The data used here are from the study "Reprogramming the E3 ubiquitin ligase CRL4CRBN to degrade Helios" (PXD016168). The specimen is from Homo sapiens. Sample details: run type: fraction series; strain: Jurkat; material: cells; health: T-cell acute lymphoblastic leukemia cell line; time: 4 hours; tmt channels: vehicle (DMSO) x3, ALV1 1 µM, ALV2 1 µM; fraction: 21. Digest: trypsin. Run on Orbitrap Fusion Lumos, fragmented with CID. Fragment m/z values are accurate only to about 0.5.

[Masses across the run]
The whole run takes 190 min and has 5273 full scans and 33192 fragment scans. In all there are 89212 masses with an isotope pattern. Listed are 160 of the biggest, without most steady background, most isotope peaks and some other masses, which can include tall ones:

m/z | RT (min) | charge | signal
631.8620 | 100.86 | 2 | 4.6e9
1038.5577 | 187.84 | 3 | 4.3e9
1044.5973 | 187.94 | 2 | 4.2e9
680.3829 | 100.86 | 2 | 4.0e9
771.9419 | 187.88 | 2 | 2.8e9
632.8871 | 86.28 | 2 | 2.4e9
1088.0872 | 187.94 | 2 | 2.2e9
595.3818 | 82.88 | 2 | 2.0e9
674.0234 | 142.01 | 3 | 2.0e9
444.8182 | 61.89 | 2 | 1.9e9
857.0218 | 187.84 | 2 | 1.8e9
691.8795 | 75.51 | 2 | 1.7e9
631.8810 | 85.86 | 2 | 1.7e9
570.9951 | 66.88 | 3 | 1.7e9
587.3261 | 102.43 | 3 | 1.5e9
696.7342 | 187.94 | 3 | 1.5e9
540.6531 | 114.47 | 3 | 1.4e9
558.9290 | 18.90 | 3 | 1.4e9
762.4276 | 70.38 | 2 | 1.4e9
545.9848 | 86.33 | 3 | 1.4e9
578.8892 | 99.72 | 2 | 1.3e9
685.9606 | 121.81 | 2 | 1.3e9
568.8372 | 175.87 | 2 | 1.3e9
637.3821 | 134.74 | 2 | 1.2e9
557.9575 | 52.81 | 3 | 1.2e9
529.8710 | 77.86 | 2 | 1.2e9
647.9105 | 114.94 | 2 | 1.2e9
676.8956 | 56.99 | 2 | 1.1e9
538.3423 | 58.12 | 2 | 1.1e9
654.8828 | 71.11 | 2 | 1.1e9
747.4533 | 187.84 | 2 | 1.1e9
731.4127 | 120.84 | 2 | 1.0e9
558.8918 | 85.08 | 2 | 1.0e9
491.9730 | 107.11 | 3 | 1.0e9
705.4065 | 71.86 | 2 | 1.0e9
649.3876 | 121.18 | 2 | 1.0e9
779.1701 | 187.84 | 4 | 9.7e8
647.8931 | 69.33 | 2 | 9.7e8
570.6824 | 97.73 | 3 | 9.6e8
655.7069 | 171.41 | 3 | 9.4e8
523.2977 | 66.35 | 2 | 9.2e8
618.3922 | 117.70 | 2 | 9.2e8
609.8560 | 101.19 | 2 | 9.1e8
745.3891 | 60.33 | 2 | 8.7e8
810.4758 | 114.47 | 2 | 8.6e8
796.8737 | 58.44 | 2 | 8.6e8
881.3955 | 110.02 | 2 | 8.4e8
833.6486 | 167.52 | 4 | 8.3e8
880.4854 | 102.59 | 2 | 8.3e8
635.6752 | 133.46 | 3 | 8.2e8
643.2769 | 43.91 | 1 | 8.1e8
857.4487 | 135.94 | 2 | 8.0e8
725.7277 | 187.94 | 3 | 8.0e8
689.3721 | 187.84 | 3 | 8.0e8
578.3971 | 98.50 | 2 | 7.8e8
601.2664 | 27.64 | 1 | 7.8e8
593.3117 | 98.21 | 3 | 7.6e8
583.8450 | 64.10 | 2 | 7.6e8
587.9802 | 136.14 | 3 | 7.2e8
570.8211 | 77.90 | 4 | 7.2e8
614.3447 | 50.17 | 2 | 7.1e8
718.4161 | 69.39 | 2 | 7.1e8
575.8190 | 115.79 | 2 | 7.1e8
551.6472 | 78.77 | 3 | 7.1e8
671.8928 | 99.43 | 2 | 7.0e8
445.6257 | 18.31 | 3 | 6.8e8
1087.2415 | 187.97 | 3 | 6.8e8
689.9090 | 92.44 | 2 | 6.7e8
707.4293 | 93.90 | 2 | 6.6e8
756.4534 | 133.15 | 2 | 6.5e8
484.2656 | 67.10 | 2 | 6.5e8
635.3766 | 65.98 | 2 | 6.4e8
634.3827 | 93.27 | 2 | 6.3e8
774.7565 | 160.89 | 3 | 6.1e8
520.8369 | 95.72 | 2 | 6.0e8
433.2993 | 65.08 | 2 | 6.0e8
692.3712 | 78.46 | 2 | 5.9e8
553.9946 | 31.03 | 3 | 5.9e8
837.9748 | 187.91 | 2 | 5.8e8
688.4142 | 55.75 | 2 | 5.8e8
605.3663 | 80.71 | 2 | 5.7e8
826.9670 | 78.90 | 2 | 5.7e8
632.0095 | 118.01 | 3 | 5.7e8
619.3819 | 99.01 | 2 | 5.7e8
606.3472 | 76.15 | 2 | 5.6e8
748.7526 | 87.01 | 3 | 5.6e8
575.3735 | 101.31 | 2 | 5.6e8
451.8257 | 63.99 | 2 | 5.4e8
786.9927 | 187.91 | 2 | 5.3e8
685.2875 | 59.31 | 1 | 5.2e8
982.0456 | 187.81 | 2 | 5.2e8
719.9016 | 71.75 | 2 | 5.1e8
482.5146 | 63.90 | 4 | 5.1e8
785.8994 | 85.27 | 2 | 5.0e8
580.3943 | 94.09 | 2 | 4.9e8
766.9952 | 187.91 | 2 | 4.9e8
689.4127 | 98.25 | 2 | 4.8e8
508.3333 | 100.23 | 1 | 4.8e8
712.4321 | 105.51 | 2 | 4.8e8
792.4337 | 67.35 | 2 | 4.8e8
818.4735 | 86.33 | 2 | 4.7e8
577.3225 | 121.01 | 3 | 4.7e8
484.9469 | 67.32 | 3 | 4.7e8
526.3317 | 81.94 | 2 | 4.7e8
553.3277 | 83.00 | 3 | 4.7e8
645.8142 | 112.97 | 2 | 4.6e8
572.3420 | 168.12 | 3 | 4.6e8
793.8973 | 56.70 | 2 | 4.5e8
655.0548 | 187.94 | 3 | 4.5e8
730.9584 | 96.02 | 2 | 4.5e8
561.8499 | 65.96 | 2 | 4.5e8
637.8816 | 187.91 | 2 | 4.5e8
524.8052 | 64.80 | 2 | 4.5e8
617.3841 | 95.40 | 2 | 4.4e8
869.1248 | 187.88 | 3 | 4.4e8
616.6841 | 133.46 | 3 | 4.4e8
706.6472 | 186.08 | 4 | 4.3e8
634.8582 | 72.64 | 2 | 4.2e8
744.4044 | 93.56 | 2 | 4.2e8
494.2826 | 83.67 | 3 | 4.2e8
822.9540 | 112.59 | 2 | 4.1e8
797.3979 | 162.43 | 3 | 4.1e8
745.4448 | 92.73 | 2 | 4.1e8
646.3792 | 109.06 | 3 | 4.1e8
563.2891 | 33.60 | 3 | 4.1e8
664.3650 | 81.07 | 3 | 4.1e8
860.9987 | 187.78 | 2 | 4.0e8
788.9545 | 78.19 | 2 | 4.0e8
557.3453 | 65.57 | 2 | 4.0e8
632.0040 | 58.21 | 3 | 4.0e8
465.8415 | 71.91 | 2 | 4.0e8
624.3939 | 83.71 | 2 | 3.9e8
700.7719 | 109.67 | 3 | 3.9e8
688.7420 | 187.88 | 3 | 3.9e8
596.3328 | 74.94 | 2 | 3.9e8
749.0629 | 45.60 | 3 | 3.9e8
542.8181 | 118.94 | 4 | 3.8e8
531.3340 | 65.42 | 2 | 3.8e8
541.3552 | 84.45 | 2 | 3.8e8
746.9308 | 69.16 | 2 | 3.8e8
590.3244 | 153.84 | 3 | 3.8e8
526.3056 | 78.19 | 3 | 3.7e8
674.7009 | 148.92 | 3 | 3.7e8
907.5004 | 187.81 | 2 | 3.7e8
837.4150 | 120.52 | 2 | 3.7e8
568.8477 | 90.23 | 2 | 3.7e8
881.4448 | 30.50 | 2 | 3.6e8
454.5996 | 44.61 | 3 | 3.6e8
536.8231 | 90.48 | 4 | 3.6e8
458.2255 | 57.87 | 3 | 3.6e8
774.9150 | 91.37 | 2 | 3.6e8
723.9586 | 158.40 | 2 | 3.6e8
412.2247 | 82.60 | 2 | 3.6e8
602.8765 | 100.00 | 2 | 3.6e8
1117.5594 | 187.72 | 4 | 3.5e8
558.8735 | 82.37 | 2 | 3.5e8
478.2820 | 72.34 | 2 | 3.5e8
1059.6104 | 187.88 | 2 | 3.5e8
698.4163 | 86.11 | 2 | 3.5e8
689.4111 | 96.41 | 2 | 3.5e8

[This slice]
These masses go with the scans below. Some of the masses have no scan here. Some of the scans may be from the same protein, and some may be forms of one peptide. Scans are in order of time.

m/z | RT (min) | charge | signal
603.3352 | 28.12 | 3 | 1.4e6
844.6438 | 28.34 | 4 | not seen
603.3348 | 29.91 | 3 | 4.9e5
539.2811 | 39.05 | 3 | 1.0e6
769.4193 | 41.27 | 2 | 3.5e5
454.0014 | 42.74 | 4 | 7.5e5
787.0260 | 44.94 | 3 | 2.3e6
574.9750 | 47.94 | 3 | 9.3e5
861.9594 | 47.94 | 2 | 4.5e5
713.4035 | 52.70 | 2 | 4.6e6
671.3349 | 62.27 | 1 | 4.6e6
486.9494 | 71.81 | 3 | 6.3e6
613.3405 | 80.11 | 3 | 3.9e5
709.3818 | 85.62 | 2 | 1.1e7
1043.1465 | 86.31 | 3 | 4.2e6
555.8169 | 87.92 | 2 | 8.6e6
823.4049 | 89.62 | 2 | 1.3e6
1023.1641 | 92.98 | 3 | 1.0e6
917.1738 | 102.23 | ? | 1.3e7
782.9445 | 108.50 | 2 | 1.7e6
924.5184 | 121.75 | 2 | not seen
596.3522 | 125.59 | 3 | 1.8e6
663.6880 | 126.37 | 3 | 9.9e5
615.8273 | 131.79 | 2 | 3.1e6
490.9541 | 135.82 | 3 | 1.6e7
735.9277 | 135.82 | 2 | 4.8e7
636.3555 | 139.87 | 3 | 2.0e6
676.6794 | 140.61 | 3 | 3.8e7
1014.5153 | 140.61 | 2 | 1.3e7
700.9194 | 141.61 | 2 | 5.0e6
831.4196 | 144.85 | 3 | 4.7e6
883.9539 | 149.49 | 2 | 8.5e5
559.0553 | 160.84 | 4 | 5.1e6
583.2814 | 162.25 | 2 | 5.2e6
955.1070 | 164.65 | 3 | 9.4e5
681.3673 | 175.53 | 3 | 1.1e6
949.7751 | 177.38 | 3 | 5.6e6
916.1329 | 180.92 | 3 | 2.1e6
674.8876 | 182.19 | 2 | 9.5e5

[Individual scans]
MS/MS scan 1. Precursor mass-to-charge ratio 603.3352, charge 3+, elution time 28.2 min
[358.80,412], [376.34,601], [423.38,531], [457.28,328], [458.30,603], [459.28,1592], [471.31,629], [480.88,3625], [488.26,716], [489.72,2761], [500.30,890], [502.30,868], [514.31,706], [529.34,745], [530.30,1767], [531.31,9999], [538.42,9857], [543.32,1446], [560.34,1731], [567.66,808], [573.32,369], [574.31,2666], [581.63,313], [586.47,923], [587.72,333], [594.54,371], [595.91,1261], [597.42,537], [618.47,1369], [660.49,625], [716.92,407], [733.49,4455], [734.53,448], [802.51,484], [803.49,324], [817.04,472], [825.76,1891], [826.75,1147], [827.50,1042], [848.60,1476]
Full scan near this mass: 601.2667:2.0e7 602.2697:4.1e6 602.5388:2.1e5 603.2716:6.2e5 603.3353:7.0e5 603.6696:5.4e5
Proposed peptide: (+229.16)-K(+229.16)EEDN(+0.98)DEIK(+229.16)
Certainty: 99%
Next best: none
From: Cysteine and histidine-rich domain-containing protein 1 (CHORDC1, Q9UHD1)
Fragment matches: 376.34 = y1, 423.38 = b3^2+, 480.88 = b4^2+, 538.42 = b5^2+, 595.91 = b6^2+, 618.47 = y3, 660.49 = b7^2+, 716.92 = b8^2+, 733.49 = y4, 734.53 = y4 isotope, 827.50 = b3-H2O, 848.60 = y5

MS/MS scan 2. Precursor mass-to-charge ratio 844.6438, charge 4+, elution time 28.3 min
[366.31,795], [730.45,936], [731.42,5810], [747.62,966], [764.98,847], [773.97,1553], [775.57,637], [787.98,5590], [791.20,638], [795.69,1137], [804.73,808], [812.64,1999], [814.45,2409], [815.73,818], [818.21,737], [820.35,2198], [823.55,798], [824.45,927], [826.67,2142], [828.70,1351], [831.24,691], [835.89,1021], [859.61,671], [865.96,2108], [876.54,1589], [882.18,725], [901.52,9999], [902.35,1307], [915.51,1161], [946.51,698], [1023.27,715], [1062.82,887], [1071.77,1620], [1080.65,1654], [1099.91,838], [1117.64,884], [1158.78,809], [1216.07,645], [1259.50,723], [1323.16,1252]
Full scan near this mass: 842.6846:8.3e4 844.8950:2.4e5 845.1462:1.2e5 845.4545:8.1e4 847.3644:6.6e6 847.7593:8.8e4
Proposed peptide: (+229.16)-Q(+0.98)GNSLGASDGVDNTVRPGDQGSSSQPNSEER
Certainty: 60%
Next best: (+229.16)-QGN(+0.98)SLGASDGVDNTVRPGDQGSSSQPNSEER (25%); none of these (15%)
Same sequence; the site is what is uncertain.
From: Holliday junction recognition protein (HJURP, Q8NCD3)
Fragment matches (first sequence): 366.31 = y6^2+, 730.45 = b5, 731.42 = y6, 773.97 = b14^2+, 787.98 = y15^2+, 814.45 = b15-H2O^2+, 823.55 = b15^2+, 859.61 = y7, 865.96 = y16^2+, 901.52 = b16^2+, 915.51 = y17^2+, 946.51 = y8, 1023.27 = y19^2+, 1071.77 = y20-H2O^2+, 1080.65 = y20^2+, 1099.91 = b20^2+, 1117.64 = b10, 1158.78 = y22^2+, 1323.16 = b25^2+

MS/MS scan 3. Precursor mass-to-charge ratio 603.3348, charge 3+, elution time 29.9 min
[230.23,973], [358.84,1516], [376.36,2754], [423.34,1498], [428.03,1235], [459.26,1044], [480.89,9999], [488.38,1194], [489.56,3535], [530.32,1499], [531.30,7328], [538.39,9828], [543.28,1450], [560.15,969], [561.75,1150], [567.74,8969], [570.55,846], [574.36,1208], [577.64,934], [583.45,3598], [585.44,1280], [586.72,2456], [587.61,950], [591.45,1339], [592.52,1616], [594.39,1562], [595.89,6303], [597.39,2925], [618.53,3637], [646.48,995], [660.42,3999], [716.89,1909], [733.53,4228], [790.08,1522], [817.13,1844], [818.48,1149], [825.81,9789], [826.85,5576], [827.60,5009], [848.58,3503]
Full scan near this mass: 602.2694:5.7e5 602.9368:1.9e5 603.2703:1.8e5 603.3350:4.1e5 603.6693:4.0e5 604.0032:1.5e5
The same precursor as scan 1, but 2 min later. Shared peaks include that scan's b5^2+, b6^2+, b7^2+, b8^2+, y1, y3, y4 and y5.
Proposed peptide: (+229.16)-K(+229.16)EEDN(+0.98)DEIK(+229.16)
Certainty: 99%
Next best: none
From: Cysteine and histidine-rich domain-containing protein 1 (CHORDC1, Q9UHD1)
Fragment matches: 376.36 = y1, 423.34 = b3^2+, 480.89 = b4^2+, 489.56 = y2, 538.39 = b5^2+, 595.89 = b6^2+, 597.39 = p-H2O^3+, 618.53 = y3, 660.42 = b7^2+, 716.89 = b8^2+, 733.53 = y4, 827.60 = b3-H2O, 848.58 = y5

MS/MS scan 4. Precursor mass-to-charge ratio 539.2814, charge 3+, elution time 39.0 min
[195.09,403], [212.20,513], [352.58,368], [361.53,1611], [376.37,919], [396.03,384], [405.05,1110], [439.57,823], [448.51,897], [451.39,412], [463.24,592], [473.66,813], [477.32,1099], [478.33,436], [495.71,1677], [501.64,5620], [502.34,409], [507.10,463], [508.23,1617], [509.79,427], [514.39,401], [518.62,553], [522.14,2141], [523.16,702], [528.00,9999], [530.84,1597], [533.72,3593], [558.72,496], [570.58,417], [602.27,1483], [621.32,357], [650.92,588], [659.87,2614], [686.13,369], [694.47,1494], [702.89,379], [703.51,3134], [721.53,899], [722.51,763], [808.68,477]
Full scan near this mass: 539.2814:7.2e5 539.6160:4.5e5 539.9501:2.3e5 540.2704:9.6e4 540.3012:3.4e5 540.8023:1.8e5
Proposed peptide: NPSDSAVHSPFTK(+229.16)
Certainty: 99%
Next best: none
From: Ubiquitin-associated protein 2-like (UBAP2L, Q14157)
Fragment matches: 195.09 = b2-NH3, 212.20 = b2, 361.53 = y4^2+, 376.37 = y1, 405.05 = b8^2+ or y5^2+, 448.51 = b9^2+, 473.66 = y6^2+, 477.32 = y2, 478.33 = y2 isotope, 501.64 = y12^3+, 533.72 = p-H2O^3+, 570.58 = b11^2+, 602.27 = y9^2+, 702.89 = y11^2+, 721.53 = y4, 808.68 = y5

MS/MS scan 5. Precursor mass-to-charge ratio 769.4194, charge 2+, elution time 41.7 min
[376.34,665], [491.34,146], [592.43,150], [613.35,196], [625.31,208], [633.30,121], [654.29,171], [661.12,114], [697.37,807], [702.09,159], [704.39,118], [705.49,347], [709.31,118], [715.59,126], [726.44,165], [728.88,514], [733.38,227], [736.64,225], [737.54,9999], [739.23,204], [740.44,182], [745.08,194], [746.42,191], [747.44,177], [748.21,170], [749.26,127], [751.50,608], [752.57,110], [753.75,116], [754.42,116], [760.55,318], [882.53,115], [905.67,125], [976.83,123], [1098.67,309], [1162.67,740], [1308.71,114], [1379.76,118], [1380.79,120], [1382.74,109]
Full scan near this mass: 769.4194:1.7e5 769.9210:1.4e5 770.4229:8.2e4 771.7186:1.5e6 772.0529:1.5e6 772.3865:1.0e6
Proposed peptide: (+229.16)-AM(+15.99)NAAEITDK(+229.16)
Certainty: 90%
Next best: none
From: ADP-ribosylation factor 1 (ARF1, P84077) (or a close relative)
Fragment matches: 376.34 = y1, 491.34 = y2, 592.43 = y3, 704.39 = b5, 705.49 = y4, 760.55 = p-H2O^2+, 1162.67 = b9

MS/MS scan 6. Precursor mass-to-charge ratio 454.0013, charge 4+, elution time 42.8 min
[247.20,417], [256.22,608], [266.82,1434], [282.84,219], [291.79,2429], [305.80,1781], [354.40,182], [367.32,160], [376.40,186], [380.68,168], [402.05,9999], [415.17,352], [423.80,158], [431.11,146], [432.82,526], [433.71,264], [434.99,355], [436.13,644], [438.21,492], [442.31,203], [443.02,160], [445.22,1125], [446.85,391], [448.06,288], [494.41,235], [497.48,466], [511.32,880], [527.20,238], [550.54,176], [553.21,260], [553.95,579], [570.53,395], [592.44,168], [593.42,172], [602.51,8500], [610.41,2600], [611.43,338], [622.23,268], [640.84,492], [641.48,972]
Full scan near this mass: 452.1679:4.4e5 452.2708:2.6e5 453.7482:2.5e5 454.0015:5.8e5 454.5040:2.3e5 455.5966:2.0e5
Proposed peptide: (+229.16)-HSGVPIFHEGM(+15.99)K(+229.16)
Certainty: 99%
Next best: none
From: Cysteine and histidine-rich domain-containing protein 1 (CHORDC1, Q9UHD1)
Fragment matches: 305.80 = b4^2+, 402.05 = y8^3+ or b6-H2O^2+, 497.48 = y6^2+, 511.32 = b3, 553.95 = y7^2+, 602.51 = y8^2+, 610.41 = b4, 611.43 = b4 isotope

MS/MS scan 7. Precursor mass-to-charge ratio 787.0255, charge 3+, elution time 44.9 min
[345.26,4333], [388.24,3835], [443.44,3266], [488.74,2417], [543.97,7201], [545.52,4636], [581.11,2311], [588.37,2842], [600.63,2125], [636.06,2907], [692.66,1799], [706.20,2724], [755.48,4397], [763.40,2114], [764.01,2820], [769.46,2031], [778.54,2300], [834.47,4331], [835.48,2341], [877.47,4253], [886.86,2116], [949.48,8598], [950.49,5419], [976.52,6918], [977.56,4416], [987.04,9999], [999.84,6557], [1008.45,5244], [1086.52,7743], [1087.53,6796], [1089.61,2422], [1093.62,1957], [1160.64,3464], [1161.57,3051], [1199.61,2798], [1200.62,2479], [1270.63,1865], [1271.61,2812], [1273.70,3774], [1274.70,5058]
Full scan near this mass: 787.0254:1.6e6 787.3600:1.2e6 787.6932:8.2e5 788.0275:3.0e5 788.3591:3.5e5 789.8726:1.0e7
Proposed peptide: (+229.16)-N(+0.98)QDEC(+57.02)VIALHDC(+57.02)NGDVNR
Certainty: 75%
Next best: (+229.16)-NQ(+0.98)DEC(+57.02)VIALHDC(+57.02)NGDVNR (25%)
Same sequence; the site is what is uncertain.
From: Ubiquitin-associated protein 2-like (UBAP2L, Q14157)
Fragment matches (first sequence): 345.26 = b1, 388.24 = y3, 543.97 = y9^2+, 581.11 = b8^2+, 588.37 = b3, 600.63 = y10^2+, 636.06 = y11^2+, 692.66 = y12^2+, 706.20 = b10^2+, 763.40 = b11^2+, 834.47 = y7, 835.48 = y7 isotope, 877.47 = b5, 886.86 = y15^2+, 949.48 = y8, 950.49 = y8 isotope, 976.52 = b6, 977.56 = b6 isotope, 1086.52 = y9, 1089.61 = b7, 1160.64 = b8, 1161.57 = b8 isotope, 1199.61 = y10, 1200.62 = y10 isotope, 1270.63 = y11, 1273.70 = b9

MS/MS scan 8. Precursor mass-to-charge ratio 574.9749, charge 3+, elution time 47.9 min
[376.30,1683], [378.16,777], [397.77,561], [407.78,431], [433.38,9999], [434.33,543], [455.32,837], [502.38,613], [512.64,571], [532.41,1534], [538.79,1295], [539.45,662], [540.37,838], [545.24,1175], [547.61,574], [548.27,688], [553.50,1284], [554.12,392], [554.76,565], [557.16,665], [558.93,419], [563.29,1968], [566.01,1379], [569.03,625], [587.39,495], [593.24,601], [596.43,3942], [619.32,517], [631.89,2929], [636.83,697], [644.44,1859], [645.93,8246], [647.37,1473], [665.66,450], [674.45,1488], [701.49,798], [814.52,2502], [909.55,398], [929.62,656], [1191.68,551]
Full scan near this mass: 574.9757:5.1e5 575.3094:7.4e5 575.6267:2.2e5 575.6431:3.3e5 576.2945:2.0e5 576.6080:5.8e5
Proposed peptide: (+229.16)-GSQAAGLDM(+15.99)DVGK(+229.16)
Certainty: 99%
Next best: none
From: NAD kinase (NADK, O95544)
Fragment matches: 376.30 = y1, 397.77 = y5^2+, 407.78 = b7^2+, 433.38 = y2, 434.33 = y2 isotope, 455.32 = y6^2+, 502.38 = b3, 532.41 = y3, 538.79 = b9^2+, 540.37 = y8^2+, 587.39 = b10-H2O^2+, 596.43 = b10^2+, 636.83 = b11-H2O^2+, 644.44 = b5, 645.93 = b11^2+, 647.37 = y4, 674.45 = b12^2+, 701.49 = b6, 814.52 = b7, 909.55 = y6, 929.62 = b8, 1191.68 = b10

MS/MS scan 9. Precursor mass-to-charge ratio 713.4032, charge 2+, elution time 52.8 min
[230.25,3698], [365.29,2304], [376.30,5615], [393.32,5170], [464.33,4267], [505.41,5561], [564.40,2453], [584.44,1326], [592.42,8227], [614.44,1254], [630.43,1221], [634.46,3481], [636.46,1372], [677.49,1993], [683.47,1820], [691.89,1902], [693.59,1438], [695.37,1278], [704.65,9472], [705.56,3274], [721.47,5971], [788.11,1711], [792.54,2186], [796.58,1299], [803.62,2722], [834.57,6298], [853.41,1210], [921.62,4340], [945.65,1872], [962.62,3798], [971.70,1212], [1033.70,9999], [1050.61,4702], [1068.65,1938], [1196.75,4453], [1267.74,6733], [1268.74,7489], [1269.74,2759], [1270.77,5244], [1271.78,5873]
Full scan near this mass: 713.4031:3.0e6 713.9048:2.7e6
Proposed peptide: (+229.16)-YAQLSEEK(+229.16)
Certainty: 99%
Next best: none
From: Caspase recruitment domain-containing protein 11 (CARD11, Q9BXL7)
Fragment matches: 365.29 = a1, 376.30 = y1, 393.32 = b1, 464.33 = b2, 505.41 = y2, 564.40 = a3, 592.42 = b3, 634.46 = y3, 677.49 = a4, 704.65 = p-H2O^2+, 721.47 = y4, 792.54 = b5, 834.57 = y5, 921.62 = b6, 945.65 = y6-NH3, 962.62 = y6, 1033.70 = y7, 1050.61 = b7

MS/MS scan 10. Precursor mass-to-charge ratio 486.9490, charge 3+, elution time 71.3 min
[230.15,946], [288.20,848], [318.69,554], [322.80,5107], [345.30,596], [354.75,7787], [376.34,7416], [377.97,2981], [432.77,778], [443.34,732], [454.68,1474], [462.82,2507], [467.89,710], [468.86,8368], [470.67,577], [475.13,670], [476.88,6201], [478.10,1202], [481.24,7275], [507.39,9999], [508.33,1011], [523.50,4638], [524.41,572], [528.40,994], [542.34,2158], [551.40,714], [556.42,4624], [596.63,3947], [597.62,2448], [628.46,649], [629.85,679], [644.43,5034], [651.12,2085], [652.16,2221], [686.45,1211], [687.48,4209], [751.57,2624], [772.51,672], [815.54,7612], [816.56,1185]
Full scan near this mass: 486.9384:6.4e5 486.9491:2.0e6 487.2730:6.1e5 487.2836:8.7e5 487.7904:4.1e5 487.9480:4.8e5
Proposed peptide: (+229.16)-VNLMQHMK(+229.16)
Certainty: 99%
Next best: none
From: Fanconi anemia group I protein (FANCI, Q9NVI1)
Fragment matches: 322.80 = y3^2+, 376.34 = y1, 377.97 = y7^3+ or y4-H2O^2+, 443.34 = b2, 467.89 = b6-H2O^2+, 476.88 = b6^2+, 481.24 = p-H2O^3+, 507.39 = y2, 508.33 = y2 isotope, 528.40 = a3, 542.34 = b7^2+, 556.42 = b3, 644.43 = y3, 687.48 = b4, 772.51 = y4, 815.54 = b5, 816.56 = b5 isotope

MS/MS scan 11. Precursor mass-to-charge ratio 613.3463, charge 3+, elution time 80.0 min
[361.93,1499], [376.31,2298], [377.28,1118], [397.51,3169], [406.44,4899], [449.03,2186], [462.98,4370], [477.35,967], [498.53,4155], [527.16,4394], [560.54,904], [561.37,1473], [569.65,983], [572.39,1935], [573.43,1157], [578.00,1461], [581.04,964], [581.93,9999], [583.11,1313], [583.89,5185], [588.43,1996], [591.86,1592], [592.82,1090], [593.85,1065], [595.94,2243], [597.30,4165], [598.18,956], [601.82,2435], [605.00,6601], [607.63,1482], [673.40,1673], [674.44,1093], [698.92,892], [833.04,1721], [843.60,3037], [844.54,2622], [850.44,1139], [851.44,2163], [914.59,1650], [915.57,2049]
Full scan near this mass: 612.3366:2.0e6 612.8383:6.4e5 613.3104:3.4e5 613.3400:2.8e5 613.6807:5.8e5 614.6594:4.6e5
Proposed peptide: (+229.16)-NAHSTAIAGLTFLHR
Certainty: 90%
Next best: none
From: WD repeat-containing protein 36 (WDR36, Q8NI36)
Fragment matches: 406.44 = b6^2+, 462.98 = b7^2+, 498.53 = b8^2+, 527.16 = b9^2+, 572.39 = y4, 607.63 = p-H2O^3+, 673.40 = y5, 843.60 = y7, 914.59 = y8

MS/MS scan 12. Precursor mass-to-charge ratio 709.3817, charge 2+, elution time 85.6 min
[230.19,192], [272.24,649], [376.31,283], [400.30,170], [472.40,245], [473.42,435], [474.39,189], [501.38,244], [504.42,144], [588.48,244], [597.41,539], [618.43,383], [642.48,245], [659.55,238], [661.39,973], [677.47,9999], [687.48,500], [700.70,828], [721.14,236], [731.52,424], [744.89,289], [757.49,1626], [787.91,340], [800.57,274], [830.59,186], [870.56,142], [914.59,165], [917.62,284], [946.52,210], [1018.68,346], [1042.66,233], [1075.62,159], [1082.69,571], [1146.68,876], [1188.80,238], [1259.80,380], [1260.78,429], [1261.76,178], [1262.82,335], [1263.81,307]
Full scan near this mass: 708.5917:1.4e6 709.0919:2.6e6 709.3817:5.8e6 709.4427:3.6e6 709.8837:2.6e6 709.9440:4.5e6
Proposed peptide: (+229.16)-LEAVDLM(+15.99)EPR
Certainty: 99%
Next best: none
From: Lethal(3)malignant brain tumor-like protein 2 (L3MBTL2, Q969R5) (or a close relative)
Fragment matches: 272.24 = y2, 472.40 = b2, 642.48 = b4, 661.39 = y5, 700.70 = p-H2O^2+, 757.49 = b5, 870.56 = b6, 946.52 = y8, 1146.68 = b8

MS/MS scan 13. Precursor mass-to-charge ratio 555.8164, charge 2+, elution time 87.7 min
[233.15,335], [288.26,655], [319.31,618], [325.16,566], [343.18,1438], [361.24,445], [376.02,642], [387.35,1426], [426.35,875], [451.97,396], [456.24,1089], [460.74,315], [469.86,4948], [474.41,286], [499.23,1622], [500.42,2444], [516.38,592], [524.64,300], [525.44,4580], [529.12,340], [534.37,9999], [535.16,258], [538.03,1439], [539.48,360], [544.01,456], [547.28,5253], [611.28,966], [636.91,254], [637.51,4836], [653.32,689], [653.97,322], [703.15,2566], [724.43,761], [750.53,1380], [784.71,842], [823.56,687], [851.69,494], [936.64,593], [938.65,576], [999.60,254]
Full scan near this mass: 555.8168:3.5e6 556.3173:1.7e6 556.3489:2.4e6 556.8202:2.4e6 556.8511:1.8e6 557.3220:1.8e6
Proposed peptide: none found

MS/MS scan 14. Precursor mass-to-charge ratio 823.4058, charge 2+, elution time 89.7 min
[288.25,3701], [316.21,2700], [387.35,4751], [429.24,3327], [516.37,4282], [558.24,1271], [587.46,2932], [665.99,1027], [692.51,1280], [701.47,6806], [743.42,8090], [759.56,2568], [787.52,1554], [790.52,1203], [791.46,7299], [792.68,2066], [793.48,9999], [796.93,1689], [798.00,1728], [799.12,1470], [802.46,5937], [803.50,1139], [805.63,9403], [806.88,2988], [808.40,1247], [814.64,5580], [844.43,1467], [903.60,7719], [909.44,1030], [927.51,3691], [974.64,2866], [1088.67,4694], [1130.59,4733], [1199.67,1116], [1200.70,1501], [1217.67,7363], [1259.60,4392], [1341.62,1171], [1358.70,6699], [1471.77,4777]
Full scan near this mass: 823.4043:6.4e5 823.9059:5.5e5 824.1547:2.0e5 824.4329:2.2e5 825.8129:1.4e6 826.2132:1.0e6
Proposed peptide: (+229.16)-GGGGGGGGGGGGRERDR picked at isotope +1
Certainty: 50%
Next best: none of these (50%)
From: Splicing factor U2AF 35 kDa subunit (U2AF1, Q01081), if the peptide is right
Fragment matches: 316.21 = a2, 558.24 = y4-NH3, 743.42 = b9, 1130.59 = y12, 1199.67 = b14, 1341.62 = y16-NH3, 1358.70 = y16

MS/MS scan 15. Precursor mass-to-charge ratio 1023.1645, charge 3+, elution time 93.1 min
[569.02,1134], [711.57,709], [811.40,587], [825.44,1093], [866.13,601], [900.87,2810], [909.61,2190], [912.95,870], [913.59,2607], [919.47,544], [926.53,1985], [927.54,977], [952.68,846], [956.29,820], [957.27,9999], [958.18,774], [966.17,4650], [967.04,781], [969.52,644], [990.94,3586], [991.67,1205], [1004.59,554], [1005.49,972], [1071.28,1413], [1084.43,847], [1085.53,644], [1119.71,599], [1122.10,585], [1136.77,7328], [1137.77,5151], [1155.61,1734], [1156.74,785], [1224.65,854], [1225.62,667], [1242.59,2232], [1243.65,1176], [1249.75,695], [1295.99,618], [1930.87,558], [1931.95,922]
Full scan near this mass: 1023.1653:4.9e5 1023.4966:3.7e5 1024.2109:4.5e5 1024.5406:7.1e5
Proposed peptide: (+229.16)-GHEEEGTDASPSSC(+57.02)GSLPITNSFTK(+229.16) picked at isotope +1
Certainty: 99%
Next best: none
From: Caspase recruitment domain-containing protein 11 (CARD11, Q9BXL7)
Fragment matches: 569.02 = y8^2+, 711.57 = y4, 811.40 = b5, 825.44 = y5, 866.13 = b15^2+, 900.87 = b16-H2O^2+ or b16-NH3^2+, 909.61 = b16^2+ or y6-NH3, 912.95 = y15^2+, 926.53 = y6, 927.54 = y6 isotope, 956.29 = y16^2+, 966.17 = b17^2+, 969.52 = b7, 1005.49 = b18-H2O^2+, 1071.28 = b19^2+, 1084.43 = b8, 1085.53 = b8 isotope, 1136.77 = y8, 1137.77 = y8 isotope, 1155.61 = b9, 1156.74 = b9 isotope, 1224.65 = b10-H2O, 1225.62 = b10-H2O isotope, 1242.59 = b10, 1243.65 = b10 isotope, 1249.75 = y9, 1295.99 = b23^2+, 1930.87 = b17

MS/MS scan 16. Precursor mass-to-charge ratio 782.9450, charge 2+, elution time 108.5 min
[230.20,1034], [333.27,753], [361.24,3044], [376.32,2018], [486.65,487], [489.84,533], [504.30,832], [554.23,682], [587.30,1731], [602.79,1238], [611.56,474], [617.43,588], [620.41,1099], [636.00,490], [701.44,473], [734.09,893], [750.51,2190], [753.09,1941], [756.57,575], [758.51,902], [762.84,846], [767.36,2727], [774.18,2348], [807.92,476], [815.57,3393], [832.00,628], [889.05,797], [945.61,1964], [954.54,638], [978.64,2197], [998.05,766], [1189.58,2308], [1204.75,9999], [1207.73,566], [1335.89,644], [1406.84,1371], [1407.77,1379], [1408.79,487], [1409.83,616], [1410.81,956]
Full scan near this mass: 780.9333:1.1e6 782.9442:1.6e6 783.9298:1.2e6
Proposed peptide: (+229.16)-MPEYPTLQK(+229.16)
Certainty: 99%
Next best: none
From: Cyclin-dependent kinase 19 (CDK19, Q9BWU1)
Fragment matches: 333.27 = a1, 361.24 = b1, 376.32 = y1, 489.84 = y6^2+, 504.30 = y2, 554.23 = y7^2+, 587.30 = b3, 602.79 = y8^2+, 617.43 = y3, 701.44 = y4-NH3, 750.51 = b4, 774.18 = p-H2O^2+, 815.57 = y5, 978.64 = y6, 1189.58 = b8, 1204.75 = y8

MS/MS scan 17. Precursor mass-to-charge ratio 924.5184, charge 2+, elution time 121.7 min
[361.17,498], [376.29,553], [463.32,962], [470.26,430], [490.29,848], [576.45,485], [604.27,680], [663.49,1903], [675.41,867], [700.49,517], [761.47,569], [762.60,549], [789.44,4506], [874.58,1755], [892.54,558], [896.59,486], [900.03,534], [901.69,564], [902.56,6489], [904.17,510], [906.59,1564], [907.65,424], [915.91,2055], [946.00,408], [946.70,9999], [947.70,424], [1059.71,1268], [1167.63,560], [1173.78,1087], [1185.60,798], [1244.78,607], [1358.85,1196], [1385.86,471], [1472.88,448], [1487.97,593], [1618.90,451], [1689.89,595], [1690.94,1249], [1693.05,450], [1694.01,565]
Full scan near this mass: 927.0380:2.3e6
Proposed peptide: (+229.16)-MENANIPSVSLSK(+229.16)
Certainty: 99%
Next best: none
From: Type II inositol 1,4,5-trisphosphate 5-phosphatase (INPP5B, P32019)
Fragment matches: 361.17 = b1, 376.29 = y1, 463.32 = y2, 490.29 = b2, 604.27 = b3, 663.49 = y4, 675.41 = b4, 761.47 = a5, 762.60 = y5, 789.44 = b5, 874.58 = a6, 902.56 = b6, 915.91 = p-H2O^2+, 946.70 = y7, 947.70 = y7 isotope, 1059.71 = y8, 1167.63 = b9-H2O, 1173.78 = y9, 1185.60 = b9, 1244.78 = y10, 1358.85 = y11, 1385.86 = b11, 1472.88 = b12, 1487.97 = y12

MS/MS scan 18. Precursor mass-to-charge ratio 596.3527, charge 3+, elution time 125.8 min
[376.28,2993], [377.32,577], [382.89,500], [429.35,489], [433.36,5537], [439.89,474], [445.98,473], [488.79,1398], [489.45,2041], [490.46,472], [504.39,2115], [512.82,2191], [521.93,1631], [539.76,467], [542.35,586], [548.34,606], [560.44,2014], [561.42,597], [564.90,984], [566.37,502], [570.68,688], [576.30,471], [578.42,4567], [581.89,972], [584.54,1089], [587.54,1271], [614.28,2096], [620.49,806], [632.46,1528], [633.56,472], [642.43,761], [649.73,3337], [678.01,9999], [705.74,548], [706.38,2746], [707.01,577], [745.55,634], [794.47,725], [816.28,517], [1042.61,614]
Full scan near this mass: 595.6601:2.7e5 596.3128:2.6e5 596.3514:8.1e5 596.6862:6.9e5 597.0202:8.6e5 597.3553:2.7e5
Proposed peptide: (+229.16)-NQELQSIIQAGK(+229.16)
Certainty: 99%
Next best: none
From: Caspase recruitment domain-containing protein 11 (CARD11, Q9BXL7)
Fragment matches: 376.28 = y1, 377.32 = y1 isotope, 433.36 = y2, 504.39 = y3, 512.82 = b7-H2O^2+, 521.93 = b7^2+, 578.42 = b8^2+, 632.46 = y4, 642.43 = b9^2+, 678.01 = b10^2+, 706.38 = b11^2+, 745.55 = y5, 1042.61 = b7

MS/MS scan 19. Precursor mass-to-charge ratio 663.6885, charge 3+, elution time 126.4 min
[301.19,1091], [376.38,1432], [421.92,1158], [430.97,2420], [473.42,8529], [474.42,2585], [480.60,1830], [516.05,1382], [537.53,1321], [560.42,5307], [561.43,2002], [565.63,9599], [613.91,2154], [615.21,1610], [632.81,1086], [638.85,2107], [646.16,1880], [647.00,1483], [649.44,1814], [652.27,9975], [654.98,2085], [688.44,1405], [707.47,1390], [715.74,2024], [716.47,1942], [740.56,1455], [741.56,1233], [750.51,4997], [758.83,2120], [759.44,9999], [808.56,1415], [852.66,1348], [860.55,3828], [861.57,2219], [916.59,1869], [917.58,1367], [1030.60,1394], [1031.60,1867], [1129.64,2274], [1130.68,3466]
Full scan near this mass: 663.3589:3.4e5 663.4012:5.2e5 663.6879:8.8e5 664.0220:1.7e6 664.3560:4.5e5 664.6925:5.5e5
Proposed peptide: (+229.16)-FFAGTYNVN(+0.98)GQSPK(+229.16)
Certainty: 90%
Next best: none
From: Type II inositol 1,4,5-trisphosphate 5-phosphatase (INPP5B, P32019)
Fragment matches: 376.38 = y1, 430.97 = y6^2+, 473.42 = y2, 474.42 = y2 isotope, 480.60 = y7^2+, 516.05 = b7^2+, 537.53 = y8^2+, 560.42 = y3, 561.43 = y3 isotope, 565.63 = b8^2+, 613.91 = b9-H2O^2+, 688.44 = y4, 715.74 = b11^2+, 758.83 = b12^2+, 860.55 = y6, 861.57 = y6 isotope, 916.59 = b6, 917.58 = b6 isotope, 1030.60 = b7, 1129.64 = b8

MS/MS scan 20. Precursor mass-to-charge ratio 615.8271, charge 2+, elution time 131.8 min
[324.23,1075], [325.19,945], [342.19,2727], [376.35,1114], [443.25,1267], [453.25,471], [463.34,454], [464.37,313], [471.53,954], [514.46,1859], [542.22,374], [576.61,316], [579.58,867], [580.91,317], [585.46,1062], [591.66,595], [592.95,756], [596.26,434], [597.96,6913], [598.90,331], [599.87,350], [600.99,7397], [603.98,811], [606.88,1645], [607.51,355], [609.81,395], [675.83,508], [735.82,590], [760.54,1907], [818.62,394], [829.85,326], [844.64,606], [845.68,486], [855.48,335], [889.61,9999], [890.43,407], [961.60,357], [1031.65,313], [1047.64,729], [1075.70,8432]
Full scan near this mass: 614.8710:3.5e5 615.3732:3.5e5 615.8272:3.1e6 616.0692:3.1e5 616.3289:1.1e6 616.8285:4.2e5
Proposed peptide: (+229.16)-VNAVFEWH
Certainty: 98%
Next best: none
From: Peroxisomal multifunctional enzyme type 2 (HSD17B4, P51659)
Fragment matches: 324.23 = y2-H2O, 342.19 = y2, 443.25 = b2, 453.25 = y3-H2O, 514.46 = b3, 585.46 = a4, 606.88 = p-H2O^2+, 760.54 = b5, 889.61 = b6, 890.43 = b6 isotope, 1047.64 = a7, 1075.70 = b7

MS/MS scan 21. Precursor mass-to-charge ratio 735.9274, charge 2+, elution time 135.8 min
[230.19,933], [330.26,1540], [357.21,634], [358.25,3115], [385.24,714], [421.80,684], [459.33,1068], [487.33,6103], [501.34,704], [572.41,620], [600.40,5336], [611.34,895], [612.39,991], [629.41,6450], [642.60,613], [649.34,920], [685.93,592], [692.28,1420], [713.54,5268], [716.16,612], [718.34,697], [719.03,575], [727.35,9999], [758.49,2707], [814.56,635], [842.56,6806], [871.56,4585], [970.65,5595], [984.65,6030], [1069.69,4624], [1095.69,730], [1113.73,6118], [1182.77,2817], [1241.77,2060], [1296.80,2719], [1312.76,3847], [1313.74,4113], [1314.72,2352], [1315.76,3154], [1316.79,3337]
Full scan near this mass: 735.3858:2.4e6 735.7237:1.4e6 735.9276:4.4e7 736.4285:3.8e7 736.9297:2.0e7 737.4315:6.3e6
Proposed peptide: (+229.16)-QEILEQVLNR
Certainty: 99%
Next best: none
From: Fanconi anemia group I protein (FANCI, Q9NVI1)
Fragment matches: 330.26 = a1, 358.25 = b1, 385.24 = y3-NH3, 459.33 = a2, 487.33 = b2, 501.34 = y4, 572.41 = a3, 600.40 = b3, 611.34 = y5-H2O, 612.39 = y5-NH3, 629.41 = y5, 713.54 = b4, 727.35 = p-H2O^2+, 758.49 = y6, 814.56 = a5, 842.56 = b5, 871.56 = y7, 970.65 = b6, 984.65 = y8, 1069.69 = b7, 1095.69 = y9-H2O, 1113.73 = y9, 1182.77 = b8, 1296.80 = b9

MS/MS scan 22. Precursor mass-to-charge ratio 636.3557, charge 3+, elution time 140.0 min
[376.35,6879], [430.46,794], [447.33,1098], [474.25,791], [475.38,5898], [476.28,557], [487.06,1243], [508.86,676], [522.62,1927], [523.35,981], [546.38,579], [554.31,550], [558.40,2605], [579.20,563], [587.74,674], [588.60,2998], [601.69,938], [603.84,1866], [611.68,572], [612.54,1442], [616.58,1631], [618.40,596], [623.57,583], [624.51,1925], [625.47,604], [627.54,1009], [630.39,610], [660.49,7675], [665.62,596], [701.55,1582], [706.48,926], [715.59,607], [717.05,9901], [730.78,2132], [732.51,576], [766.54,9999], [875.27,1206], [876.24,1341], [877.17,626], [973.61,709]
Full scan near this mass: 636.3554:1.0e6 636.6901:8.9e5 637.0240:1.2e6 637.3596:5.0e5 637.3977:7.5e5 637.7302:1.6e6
Proposed peptide: (+229.16)-SGDIC(+57.02)NAC(+57.02)VLLVK(+229.16)
Certainty: 90%
Next best: none
From: SIN3-HDAC complex-associated factor (SINHCAF, Q9NP50)
Fragment matches: 376.35 = y1, 474.25 = b7^2+, 475.38 = y2, 476.28 = y2 isotope, 554.31 = b8^2+, 588.60 = y3, 603.84 = b9^2+, 630.39 = p-H2O^3+, 660.49 = b10^2+, 701.55 = y4, 717.05 = b11^2+, 766.54 = b12^2+

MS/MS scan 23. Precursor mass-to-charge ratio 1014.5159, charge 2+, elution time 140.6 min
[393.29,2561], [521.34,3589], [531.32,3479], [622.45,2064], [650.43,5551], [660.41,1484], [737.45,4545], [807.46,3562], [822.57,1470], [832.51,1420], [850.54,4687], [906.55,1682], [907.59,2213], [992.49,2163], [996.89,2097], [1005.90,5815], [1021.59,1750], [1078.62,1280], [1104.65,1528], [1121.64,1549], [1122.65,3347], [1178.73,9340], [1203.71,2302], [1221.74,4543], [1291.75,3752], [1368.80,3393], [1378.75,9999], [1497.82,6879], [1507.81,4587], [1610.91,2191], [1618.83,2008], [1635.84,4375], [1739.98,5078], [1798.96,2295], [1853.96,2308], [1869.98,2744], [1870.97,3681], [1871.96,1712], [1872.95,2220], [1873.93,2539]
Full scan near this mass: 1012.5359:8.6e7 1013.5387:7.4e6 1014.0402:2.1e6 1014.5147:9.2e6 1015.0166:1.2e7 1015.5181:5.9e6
Proposed peptide: (+229.16)-YQESLGNTVFELENR
Certainty: 99%
Next best: none
From: E3 ubiquitin-protein ligase Praja-2 (PJA2, O43164)
Fragment matches: 393.29 = b1, 521.34 = b2, 531.32 = y4, 622.45 = a3, 650.43 = b3, 660.41 = y5, 737.45 = b4, 807.46 = y6, 822.57 = a5, 832.51 = b5-H2O, 850.54 = b5, 906.55 = y7, 907.59 = b6, 1005.90 = p-H2O^2+, 1021.59 = b7, 1104.65 = b8-H2O or y9-NH3, 1121.64 = y9, 1122.65 = b8, 1178.73 = y10, 1203.71 = b9-H2O, 1221.74 = b9, 1291.75 = y11, 1368.80 = b10, 1378.75 = y12, 1497.82 = b11, 1507.81 = y13, 1610.91 = b12, 1618.83 = y14-NH3, 1635.84 = y14, 1739.98 = b13, 1853.96 = b14

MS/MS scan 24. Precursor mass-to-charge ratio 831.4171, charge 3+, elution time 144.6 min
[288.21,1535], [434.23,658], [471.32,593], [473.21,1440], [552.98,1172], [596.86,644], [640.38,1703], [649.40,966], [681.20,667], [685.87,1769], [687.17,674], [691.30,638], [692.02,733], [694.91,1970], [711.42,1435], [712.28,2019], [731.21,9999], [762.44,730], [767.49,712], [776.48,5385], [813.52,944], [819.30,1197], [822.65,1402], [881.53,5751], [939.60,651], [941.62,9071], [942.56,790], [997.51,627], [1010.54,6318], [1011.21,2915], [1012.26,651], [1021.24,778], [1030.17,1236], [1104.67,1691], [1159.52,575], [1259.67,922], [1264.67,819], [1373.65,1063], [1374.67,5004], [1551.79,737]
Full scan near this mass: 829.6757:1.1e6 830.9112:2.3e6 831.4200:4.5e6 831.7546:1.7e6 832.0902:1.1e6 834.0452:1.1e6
Proposed peptide: (+229.16)-HGDSISITTSC(+57.02)YPLPSIC(+57.02)VR
Certainty: 90%
Next best: none
From: NAD kinase (NADK, O95544)
Fragment matches: 434.23 = y3, 471.32 = y8^2+, 552.98 = y9^2+, 685.87 = b11-H2O^2+, 694.91 = b11^2+, 711.42 = a5, 731.21 = y6, 767.49 = b12-H2O^2+, 776.48 = b12^2+, 881.53 = b14^2+, 939.60 = b7, 941.62 = y8, 942.56 = y8 isotope, 1021.24 = b17-H2O^2+, 1030.17 = b17^2+, 1104.67 = y9, 1159.52 = b19^2+, 1264.67 = y10, 1551.79 = b12

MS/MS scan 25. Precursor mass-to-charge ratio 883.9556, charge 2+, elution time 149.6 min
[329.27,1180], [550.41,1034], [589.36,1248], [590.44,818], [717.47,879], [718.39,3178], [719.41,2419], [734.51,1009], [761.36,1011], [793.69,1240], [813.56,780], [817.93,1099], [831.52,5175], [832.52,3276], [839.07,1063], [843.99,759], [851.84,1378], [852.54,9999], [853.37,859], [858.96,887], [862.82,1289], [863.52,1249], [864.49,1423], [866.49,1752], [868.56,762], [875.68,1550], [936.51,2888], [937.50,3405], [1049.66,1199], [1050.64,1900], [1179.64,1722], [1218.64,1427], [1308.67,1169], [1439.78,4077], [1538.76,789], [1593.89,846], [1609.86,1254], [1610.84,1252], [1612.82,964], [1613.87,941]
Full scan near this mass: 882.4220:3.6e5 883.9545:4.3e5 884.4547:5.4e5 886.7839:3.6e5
Proposed peptide: (+229.16)-VMEEIPC(+57.02)EIYVR
Certainty: 99%
Next best: none
From: Neuropilin and tolloid-like protein 2 (NETO2, Q8NC67)
Fragment matches: 329.27 = b1, 550.41 = y4, 589.36 = b3, 718.39 = b4, 813.56 = b5-H2O, 831.52 = b5, 832.52 = b5 isotope, 936.51 = y7, 1049.66 = y8

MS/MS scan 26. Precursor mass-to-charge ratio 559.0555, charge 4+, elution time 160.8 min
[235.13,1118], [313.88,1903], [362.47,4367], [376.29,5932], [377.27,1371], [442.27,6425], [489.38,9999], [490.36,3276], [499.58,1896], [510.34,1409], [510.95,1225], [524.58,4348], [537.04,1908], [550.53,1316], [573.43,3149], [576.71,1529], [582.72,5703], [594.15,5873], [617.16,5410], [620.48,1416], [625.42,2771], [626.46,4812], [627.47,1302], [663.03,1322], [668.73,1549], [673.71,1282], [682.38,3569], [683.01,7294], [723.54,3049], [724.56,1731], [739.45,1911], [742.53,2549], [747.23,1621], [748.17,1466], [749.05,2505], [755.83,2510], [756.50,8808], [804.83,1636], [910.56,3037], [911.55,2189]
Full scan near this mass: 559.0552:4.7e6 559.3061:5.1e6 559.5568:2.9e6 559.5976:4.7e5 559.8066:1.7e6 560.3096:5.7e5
Proposed peptide: (+229.16)-TFFIGDHANMFPHLK(+229.16)
Certainty: 99%
Next best: none
From: UDP-N-acetylglucosamine--peptide N-acetylglucosaminyltransferase 110 kDa subunit (OGT, O15294)
Fragment matches: 313.88 = y3^2+, 362.47 = y4^2+, 376.29 = y1, 377.27 = y1 isotope, 442.27 = y9^3+, 489.38 = y2, 490.36 = y2 isotope, 499.58 = y11^3+, 524.58 = b7^2+, 537.04 = y12^3+, 582.72 = b13^3+, 594.15 = y8^2+, 617.16 = b9^2+, 625.42 = b3, 626.46 = y3, 627.47 = y3 isotope, 682.38 = b10^2+, 723.54 = y4, 724.56 = y4 isotope, 739.45 = y11-H2O^2+, 755.83 = b11^2+, 804.83 = y12^2+ or b12^2+, 910.56 = b6, 911.55 = b6 isotope

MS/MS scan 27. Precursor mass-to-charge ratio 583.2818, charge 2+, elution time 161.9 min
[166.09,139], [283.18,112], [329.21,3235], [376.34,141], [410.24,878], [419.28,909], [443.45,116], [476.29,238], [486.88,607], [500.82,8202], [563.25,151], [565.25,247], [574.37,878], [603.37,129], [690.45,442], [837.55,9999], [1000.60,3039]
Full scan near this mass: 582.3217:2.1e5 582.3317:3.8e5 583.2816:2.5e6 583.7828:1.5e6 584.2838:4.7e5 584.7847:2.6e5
Proposed peptide: (+229.16)-VNC(+57.02)SFYF
Certainty: 99%
Next best: none
From: Splicing factor U2AF 35 kDa subunit (U2AF1, Q01081) (or a close relative)
Fragment matches: 166.09 = y1, 329.21 = y2 or b1, 476.29 = y3, 574.37 = p-H2O^2+, 603.37 = b3, 690.45 = b4, 837.55 = y6 or b5, 1000.60 = b6

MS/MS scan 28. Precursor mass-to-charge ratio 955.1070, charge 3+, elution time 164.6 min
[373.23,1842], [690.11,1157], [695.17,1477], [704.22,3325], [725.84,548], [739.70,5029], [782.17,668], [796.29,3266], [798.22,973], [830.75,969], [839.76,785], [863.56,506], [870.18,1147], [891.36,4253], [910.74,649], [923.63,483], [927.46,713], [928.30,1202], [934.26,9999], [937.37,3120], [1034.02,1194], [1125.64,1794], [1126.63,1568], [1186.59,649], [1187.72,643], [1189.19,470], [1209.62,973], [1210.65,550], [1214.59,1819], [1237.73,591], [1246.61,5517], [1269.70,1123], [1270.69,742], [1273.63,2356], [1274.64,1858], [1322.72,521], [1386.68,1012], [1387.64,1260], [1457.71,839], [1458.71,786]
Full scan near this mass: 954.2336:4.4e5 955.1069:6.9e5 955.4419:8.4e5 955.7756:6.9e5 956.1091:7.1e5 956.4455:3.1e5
Proposed peptide: (+229.16)-LFVC(+57.02)GGFDGSHAISC(+57.02)VEM(+15.99)YDPTR
Certainty: 99%
Next best: none
From: Influenza virus NS1A-binding protein (IVNS1ABP, Q9Y6Y0)
Fragment matches: 373.23 = y3, 695.17 = b11-H2O^2+, 704.22 = b11^2+, 739.70 = b12^2+, 796.29 = b13^2+, 798.22 = y13^2+ or y6, 830.75 = b14-H2O^2+, 839.76 = b14^2+, 863.56 = b6, 870.18 = y15^2+, 910.74 = b15-H2O^2+, 1125.64 = b8, 1126.63 = b8 isotope, 1186.59 = y9, 1269.70 = b10, 1270.69 = b10 isotope, 1273.63 = y10, 1274.64 = y10 isotope, 1386.68 = y11, 1457.71 = y12, 1458.71 = y12 isotope

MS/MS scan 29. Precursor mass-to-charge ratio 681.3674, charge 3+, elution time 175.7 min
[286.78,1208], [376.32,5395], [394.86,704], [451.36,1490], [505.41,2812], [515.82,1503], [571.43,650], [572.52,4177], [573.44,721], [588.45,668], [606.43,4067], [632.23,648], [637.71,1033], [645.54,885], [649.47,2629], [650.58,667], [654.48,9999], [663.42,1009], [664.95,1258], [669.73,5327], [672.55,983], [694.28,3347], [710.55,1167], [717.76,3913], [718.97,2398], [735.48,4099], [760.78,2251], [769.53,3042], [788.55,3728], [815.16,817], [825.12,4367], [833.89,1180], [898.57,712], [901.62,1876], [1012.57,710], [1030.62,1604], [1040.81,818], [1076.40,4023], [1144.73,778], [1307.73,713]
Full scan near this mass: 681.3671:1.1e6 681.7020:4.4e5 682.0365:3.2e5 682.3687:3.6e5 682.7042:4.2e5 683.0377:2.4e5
Proposed peptide: (+229.16)-TIC(+57.02)AILENYQ(+0.98)TEK(+229.16)
Certainty: 99%
Next best: none
From: Serine--tRNA ligase, cytoplasmic (SARS1, P49591)
Fragment matches: 376.32 = y1, 394.86 = b5^2+, 451.36 = b6^2+, 505.41 = y2, 515.82 = b7^2+, 571.43 = y7^2+, 588.45 = y3-H2O, 606.43 = y3, 645.54 = b9-H2O^2+, 654.48 = b9^2+, 735.48 = y4, 769.53 = b11^2+, 788.55 = b5, 825.12 = b12-H2O^2+, 833.89 = b12^2+, 898.57 = y5, 901.62 = b6, 1012.57 = y6, 1030.62 = b7, 1144.73 = b8, 1307.73 = b9

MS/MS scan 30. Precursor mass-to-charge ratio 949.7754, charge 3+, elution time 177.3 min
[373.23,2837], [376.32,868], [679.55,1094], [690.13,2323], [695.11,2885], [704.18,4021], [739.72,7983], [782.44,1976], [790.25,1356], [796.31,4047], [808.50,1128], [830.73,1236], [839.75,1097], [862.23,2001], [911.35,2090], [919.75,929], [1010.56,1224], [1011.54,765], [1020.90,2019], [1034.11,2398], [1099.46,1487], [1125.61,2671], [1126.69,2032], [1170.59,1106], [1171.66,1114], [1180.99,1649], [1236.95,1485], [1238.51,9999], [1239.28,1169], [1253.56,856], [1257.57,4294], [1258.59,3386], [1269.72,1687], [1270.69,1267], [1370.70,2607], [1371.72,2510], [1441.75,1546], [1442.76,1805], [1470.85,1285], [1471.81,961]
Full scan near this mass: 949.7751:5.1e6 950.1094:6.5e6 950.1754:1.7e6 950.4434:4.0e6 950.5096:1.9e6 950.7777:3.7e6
Against scan 28, the neutral mass is about 15.99 Da lighter. The peaks in common include that scan's b8, b10, b11^2+, b12^2+, b13^2+, b14^2+ and y3. Shifted by that mass, divided by the ion's charge: that scan's y9 to 1170.59, y10 to 1257.57, y11 to 1370.70, y12 to 1441.75, y15^2+ to 862.23.
Proposed peptide: (+229.16)-LFVC(+57.02)GGFDGSHAISC(+57.02)VEMYDPTR
Certainty: 99%
Next best: none
From: Influenza virus NS1A-binding protein (IVNS1ABP, Q9Y6Y0)
Fragment matches: 373.23 = y3, 695.11 = b11-H2O^2+, 704.18 = b11^2+, 739.72 = b12^2+, 782.44 = y6, 790.25 = y13^2+, 796.31 = b13^2+, 839.75 = b14^2+, 862.23 = y15^2+, 911.35 = y7, 919.75 = b15^2+ or y16^2+, 1010.56 = y8 or b7, 1099.46 = b18^2+, 1125.61 = b8, 1126.69 = b8 isotope, 1170.59 = y9, 1171.66 = b19-H2O^2+, 1180.99 = b19^2+, 1238.51 = b20^2+, 1257.57 = y10, 1258.59 = y10 isotope, 1269.72 = b10, 1270.69 = b10 isotope, 1370.70 = y11, 1371.72 = y11 isotope, 1441.75 = y12

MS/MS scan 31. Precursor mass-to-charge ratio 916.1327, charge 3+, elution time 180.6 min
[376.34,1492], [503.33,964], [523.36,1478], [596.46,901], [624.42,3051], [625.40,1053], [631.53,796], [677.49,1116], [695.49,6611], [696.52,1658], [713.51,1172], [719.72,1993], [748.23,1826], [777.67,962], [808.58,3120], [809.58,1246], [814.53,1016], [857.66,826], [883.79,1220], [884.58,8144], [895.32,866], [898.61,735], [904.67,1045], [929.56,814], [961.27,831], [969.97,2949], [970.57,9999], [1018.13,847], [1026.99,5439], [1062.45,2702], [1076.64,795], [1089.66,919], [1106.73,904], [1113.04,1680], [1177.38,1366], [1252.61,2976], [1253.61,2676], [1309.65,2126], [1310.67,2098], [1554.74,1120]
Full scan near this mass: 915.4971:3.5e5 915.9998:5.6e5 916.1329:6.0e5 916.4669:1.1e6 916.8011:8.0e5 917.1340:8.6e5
Proposed peptide: (+229.16)-GESPLTDC(+57.02)YGPFSGQLIATM(+15.99)K(+229.16)
Certainty: 99%
Next best: none
From: Elongation factor-like GTPase 1 (EFL1, Q7Z2Z2)
Fragment matches: 376.34 = y1, 503.33 = b3, 523.36 = y2, 624.42 = y3, 625.40 = y3 isotope, 677.49 = y4-H2O, 695.49 = y4, 696.52 = y4 isotope, 713.51 = b5, 719.72 = y11^2+, 748.23 = y12^2+, 777.67 = b12^2+, 808.58 = y5, 809.58 = y5 isotope, 814.53 = b6, 904.67 = b15-H2O^2+ or y6-NH3, 929.56 = b7, 961.27 = b16-H2O^2+, 969.97 = b16^2+, 1026.99 = b17^2+, 1062.45 = b18^2+, 1089.66 = b8 or y8-NH3, 1106.73 = y8, 1113.04 = b19^2+, 1177.38 = b20-H2O^2+, 1252.61 = b9, 1253.61 = b9 isotope, 1309.65 = b10, 1310.67 = b10 isotope

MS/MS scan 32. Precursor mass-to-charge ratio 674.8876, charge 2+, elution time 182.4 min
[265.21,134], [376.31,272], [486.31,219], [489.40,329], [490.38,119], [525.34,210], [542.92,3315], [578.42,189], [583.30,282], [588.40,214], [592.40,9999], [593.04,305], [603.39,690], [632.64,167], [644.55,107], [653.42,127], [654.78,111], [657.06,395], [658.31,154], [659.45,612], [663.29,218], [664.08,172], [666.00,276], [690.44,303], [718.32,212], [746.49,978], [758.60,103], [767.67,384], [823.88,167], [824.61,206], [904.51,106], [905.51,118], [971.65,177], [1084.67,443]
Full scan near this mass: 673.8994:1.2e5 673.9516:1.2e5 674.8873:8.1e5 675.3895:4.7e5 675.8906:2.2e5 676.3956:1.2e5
Proposed peptide: (+229.16)-TSGLASPQLVF
Certainty: 90%
Next best: none
From: Elongation factor-like GTPase 1 (EFL1, Q7Z2Z2)
Fragment matches: 265.21 = y2, 489.40 = y4-NH3, 490.38 = y4-NH3 isotope, 588.40 = b4, 603.39 = y5, 659.45 = b5, 666.00 = p-H2O^2+, 690.44 = y6, 746.49 = b6, 1084.67 = b9

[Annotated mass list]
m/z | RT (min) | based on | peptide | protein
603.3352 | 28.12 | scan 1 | (+229.16)-K(+229.16)EEDN(+0.98)DEIK(+229.16) | CHORDC1
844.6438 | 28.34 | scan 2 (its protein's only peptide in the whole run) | (+229.16)-Q(+0.98)GNSLGASDGVDNTVRPGDQGSSSQPNSEER (site uncertain) | HJURP (rests on one peptide)
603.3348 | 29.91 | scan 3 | (+229.16)-K(+229.16)EEDN(+0.98)DEIK(+229.16) | CHORDC1
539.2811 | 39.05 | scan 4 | NPSDSAVHSPFTK(+229.16) | UBAP2L
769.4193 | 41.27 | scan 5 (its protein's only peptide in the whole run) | (+229.16)-AM(+15.99)NAAEITDK(+229.16) | ARF1 (or a close relative) (rests on one peptide)
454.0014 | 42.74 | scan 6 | (+229.16)-HSGVPIFHEGM(+15.99)K(+229.16) | CHORDC1
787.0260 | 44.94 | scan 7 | (+229.16)-N(+0.98)QDEC(+57.02)VIALHDC(+57.02)NGDVNR (site uncertain) | UBAP2L
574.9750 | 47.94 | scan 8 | (+229.16)-GSQAAGLDM(+15.99)DVGK(+229.16) | NADK
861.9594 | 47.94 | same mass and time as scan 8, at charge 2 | (+229.16)-GSQAAGLDM(+15.99)DVGK(+229.16) | NADK
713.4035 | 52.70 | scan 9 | (+229.16)-YAQLSEEK(+229.16) | CARD11
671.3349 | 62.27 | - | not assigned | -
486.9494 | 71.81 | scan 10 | (+229.16)-VNLMQHMK(+229.16) | FANCI
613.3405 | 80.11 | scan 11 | (+229.16)-NAHSTAIAGLTFLHR | WDR36
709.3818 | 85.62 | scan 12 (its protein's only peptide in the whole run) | (+229.16)-LEAVDLM(+15.99)EPR | L3MBTL2 (or a close relative) (rests on one peptide)
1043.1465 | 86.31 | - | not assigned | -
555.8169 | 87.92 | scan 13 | not assigned | -
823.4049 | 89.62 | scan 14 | (+229.16)-GGGGGGGGGGGGRERDR picked at isotope +1 (uncertain) | U2AF1, if the peptide is right
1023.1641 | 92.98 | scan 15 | (+229.16)-GHEEEGTDASPSSC(+57.02)GSLPITNSFTK(+229.16) picked at isotope +1 | CARD11
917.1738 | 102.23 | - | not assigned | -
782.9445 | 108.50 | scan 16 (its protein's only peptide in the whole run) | (+229.16)-MPEYPTLQK(+229.16) | CDK19 (rests on one peptide)
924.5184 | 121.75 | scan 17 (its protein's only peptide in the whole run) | (+229.16)-MENANIPSVSLSK(+229.16) | INPP5B (rests on one peptide)
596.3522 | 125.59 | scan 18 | (+229.16)-NQELQSIIQAGK(+229.16) | CARD11
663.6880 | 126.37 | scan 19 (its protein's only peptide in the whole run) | (+229.16)-FFAGTYNVN(+0.98)GQSPK(+229.16) | INPP5B (rests on one peptide)
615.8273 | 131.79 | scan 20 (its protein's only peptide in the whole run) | (+229.16)-VNAVFEWH | HSD17B4 (rests on one peptide)
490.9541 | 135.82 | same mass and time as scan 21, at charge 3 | (+229.16)-QEILEQVLNR | FANCI
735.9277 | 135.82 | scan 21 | (+229.16)-QEILEQVLNR | FANCI
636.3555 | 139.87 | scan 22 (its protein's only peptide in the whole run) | (+229.16)-SGDIC(+57.02)NAC(+57.02)VLLVK(+229.16) | SINHCAF (rests on one peptide)
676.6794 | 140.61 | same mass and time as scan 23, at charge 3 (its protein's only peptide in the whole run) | (+229.16)-YQESLGNTVFELENR | PJA2 (rests on one peptide)
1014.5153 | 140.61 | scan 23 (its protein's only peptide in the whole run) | (+229.16)-YQESLGNTVFELENR | PJA2 (rests on one peptide)
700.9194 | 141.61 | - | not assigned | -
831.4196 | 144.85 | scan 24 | (+229.16)-HGDSISITTSC(+57.02)YPLPSIC(+57.02)VR | NADK
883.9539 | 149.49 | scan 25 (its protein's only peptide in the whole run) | (+229.16)-VMEEIPC(+57.02)EIYVR | NETO2 (rests on one peptide)
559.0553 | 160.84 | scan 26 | (+229.16)-TFFIGDHANMFPHLK(+229.16) | OGT
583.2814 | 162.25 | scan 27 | (+229.16)-VNC(+57.02)SFYF | U2AF1 (or a close relative)
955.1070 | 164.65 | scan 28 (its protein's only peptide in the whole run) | (+229.16)-LFVC(+57.02)GGFDGSHAISC(+57.02)VEM(+15.99)YDPTR | IVNS1ABP (rests on one peptide)
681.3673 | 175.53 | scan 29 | (+229.16)-TIC(+57.02)AILENYQ(+0.98)TEK(+229.16) | SARS1
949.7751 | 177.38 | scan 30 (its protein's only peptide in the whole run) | (+229.16)-LFVC(+57.02)GGFDGSHAISC(+57.02)VEMYDPTR | IVNS1ABP (rests on one peptide)
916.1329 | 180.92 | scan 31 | (+229.16)-GESPLTDC(+57.02)YGPFSGQLIATM(+15.99)K(+229.16) | EFL1
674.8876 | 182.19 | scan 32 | (+229.16)-TSGLASPQLVF | EFL1

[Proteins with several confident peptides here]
- Scans 1, 3 and 6: 2 peptides of Cysteine and histidine-rich domain-containing protein 1 (CHORDC1, Q9UHD1). These scans cover residues 144-152 and 179-190 of its 332 residues.
- Scans 4 and 7: 2 peptides of Ubiquitin-associated protein 2-like (UBAP2L, Q14157). These scans cover residues 64-81 and 408-420 of its 1087 residues.
- Scans 8 and 24: 2 peptides of NAD kinase (NADK, O95544). These scans cover residues 263-275 and 392-411 of its 446 residues.
- Scans 9, 15 and 18: 3 peptides of Caspase recruitment domain-containing protein 11 (CARD11, Q9BXL7). These scans cover residues 208-215, 280-291 and 526-550 of its 1154 residues.
- Scans 10 and 21: 2 peptides of Fanconi anemia group I protein (FANCI, Q9NVI1). These scans cover residues 438-447 and 1273-1280 of its 1328 residues.
- Scans 17 and 19: 2 peptides of Type II inositol 1,4,5-trisphosphate 5-phosphatase (INPP5B, P32019). These scans cover residues 347-360 and 662-674 of its 993 residues.
- Scans 31 and 32: 2 peptides of Elongation factor-like GTPase 1 (EFL1, Q7Z2Z2). These scans cover residues 946-966 and 1044-1054 of its 1120 residues.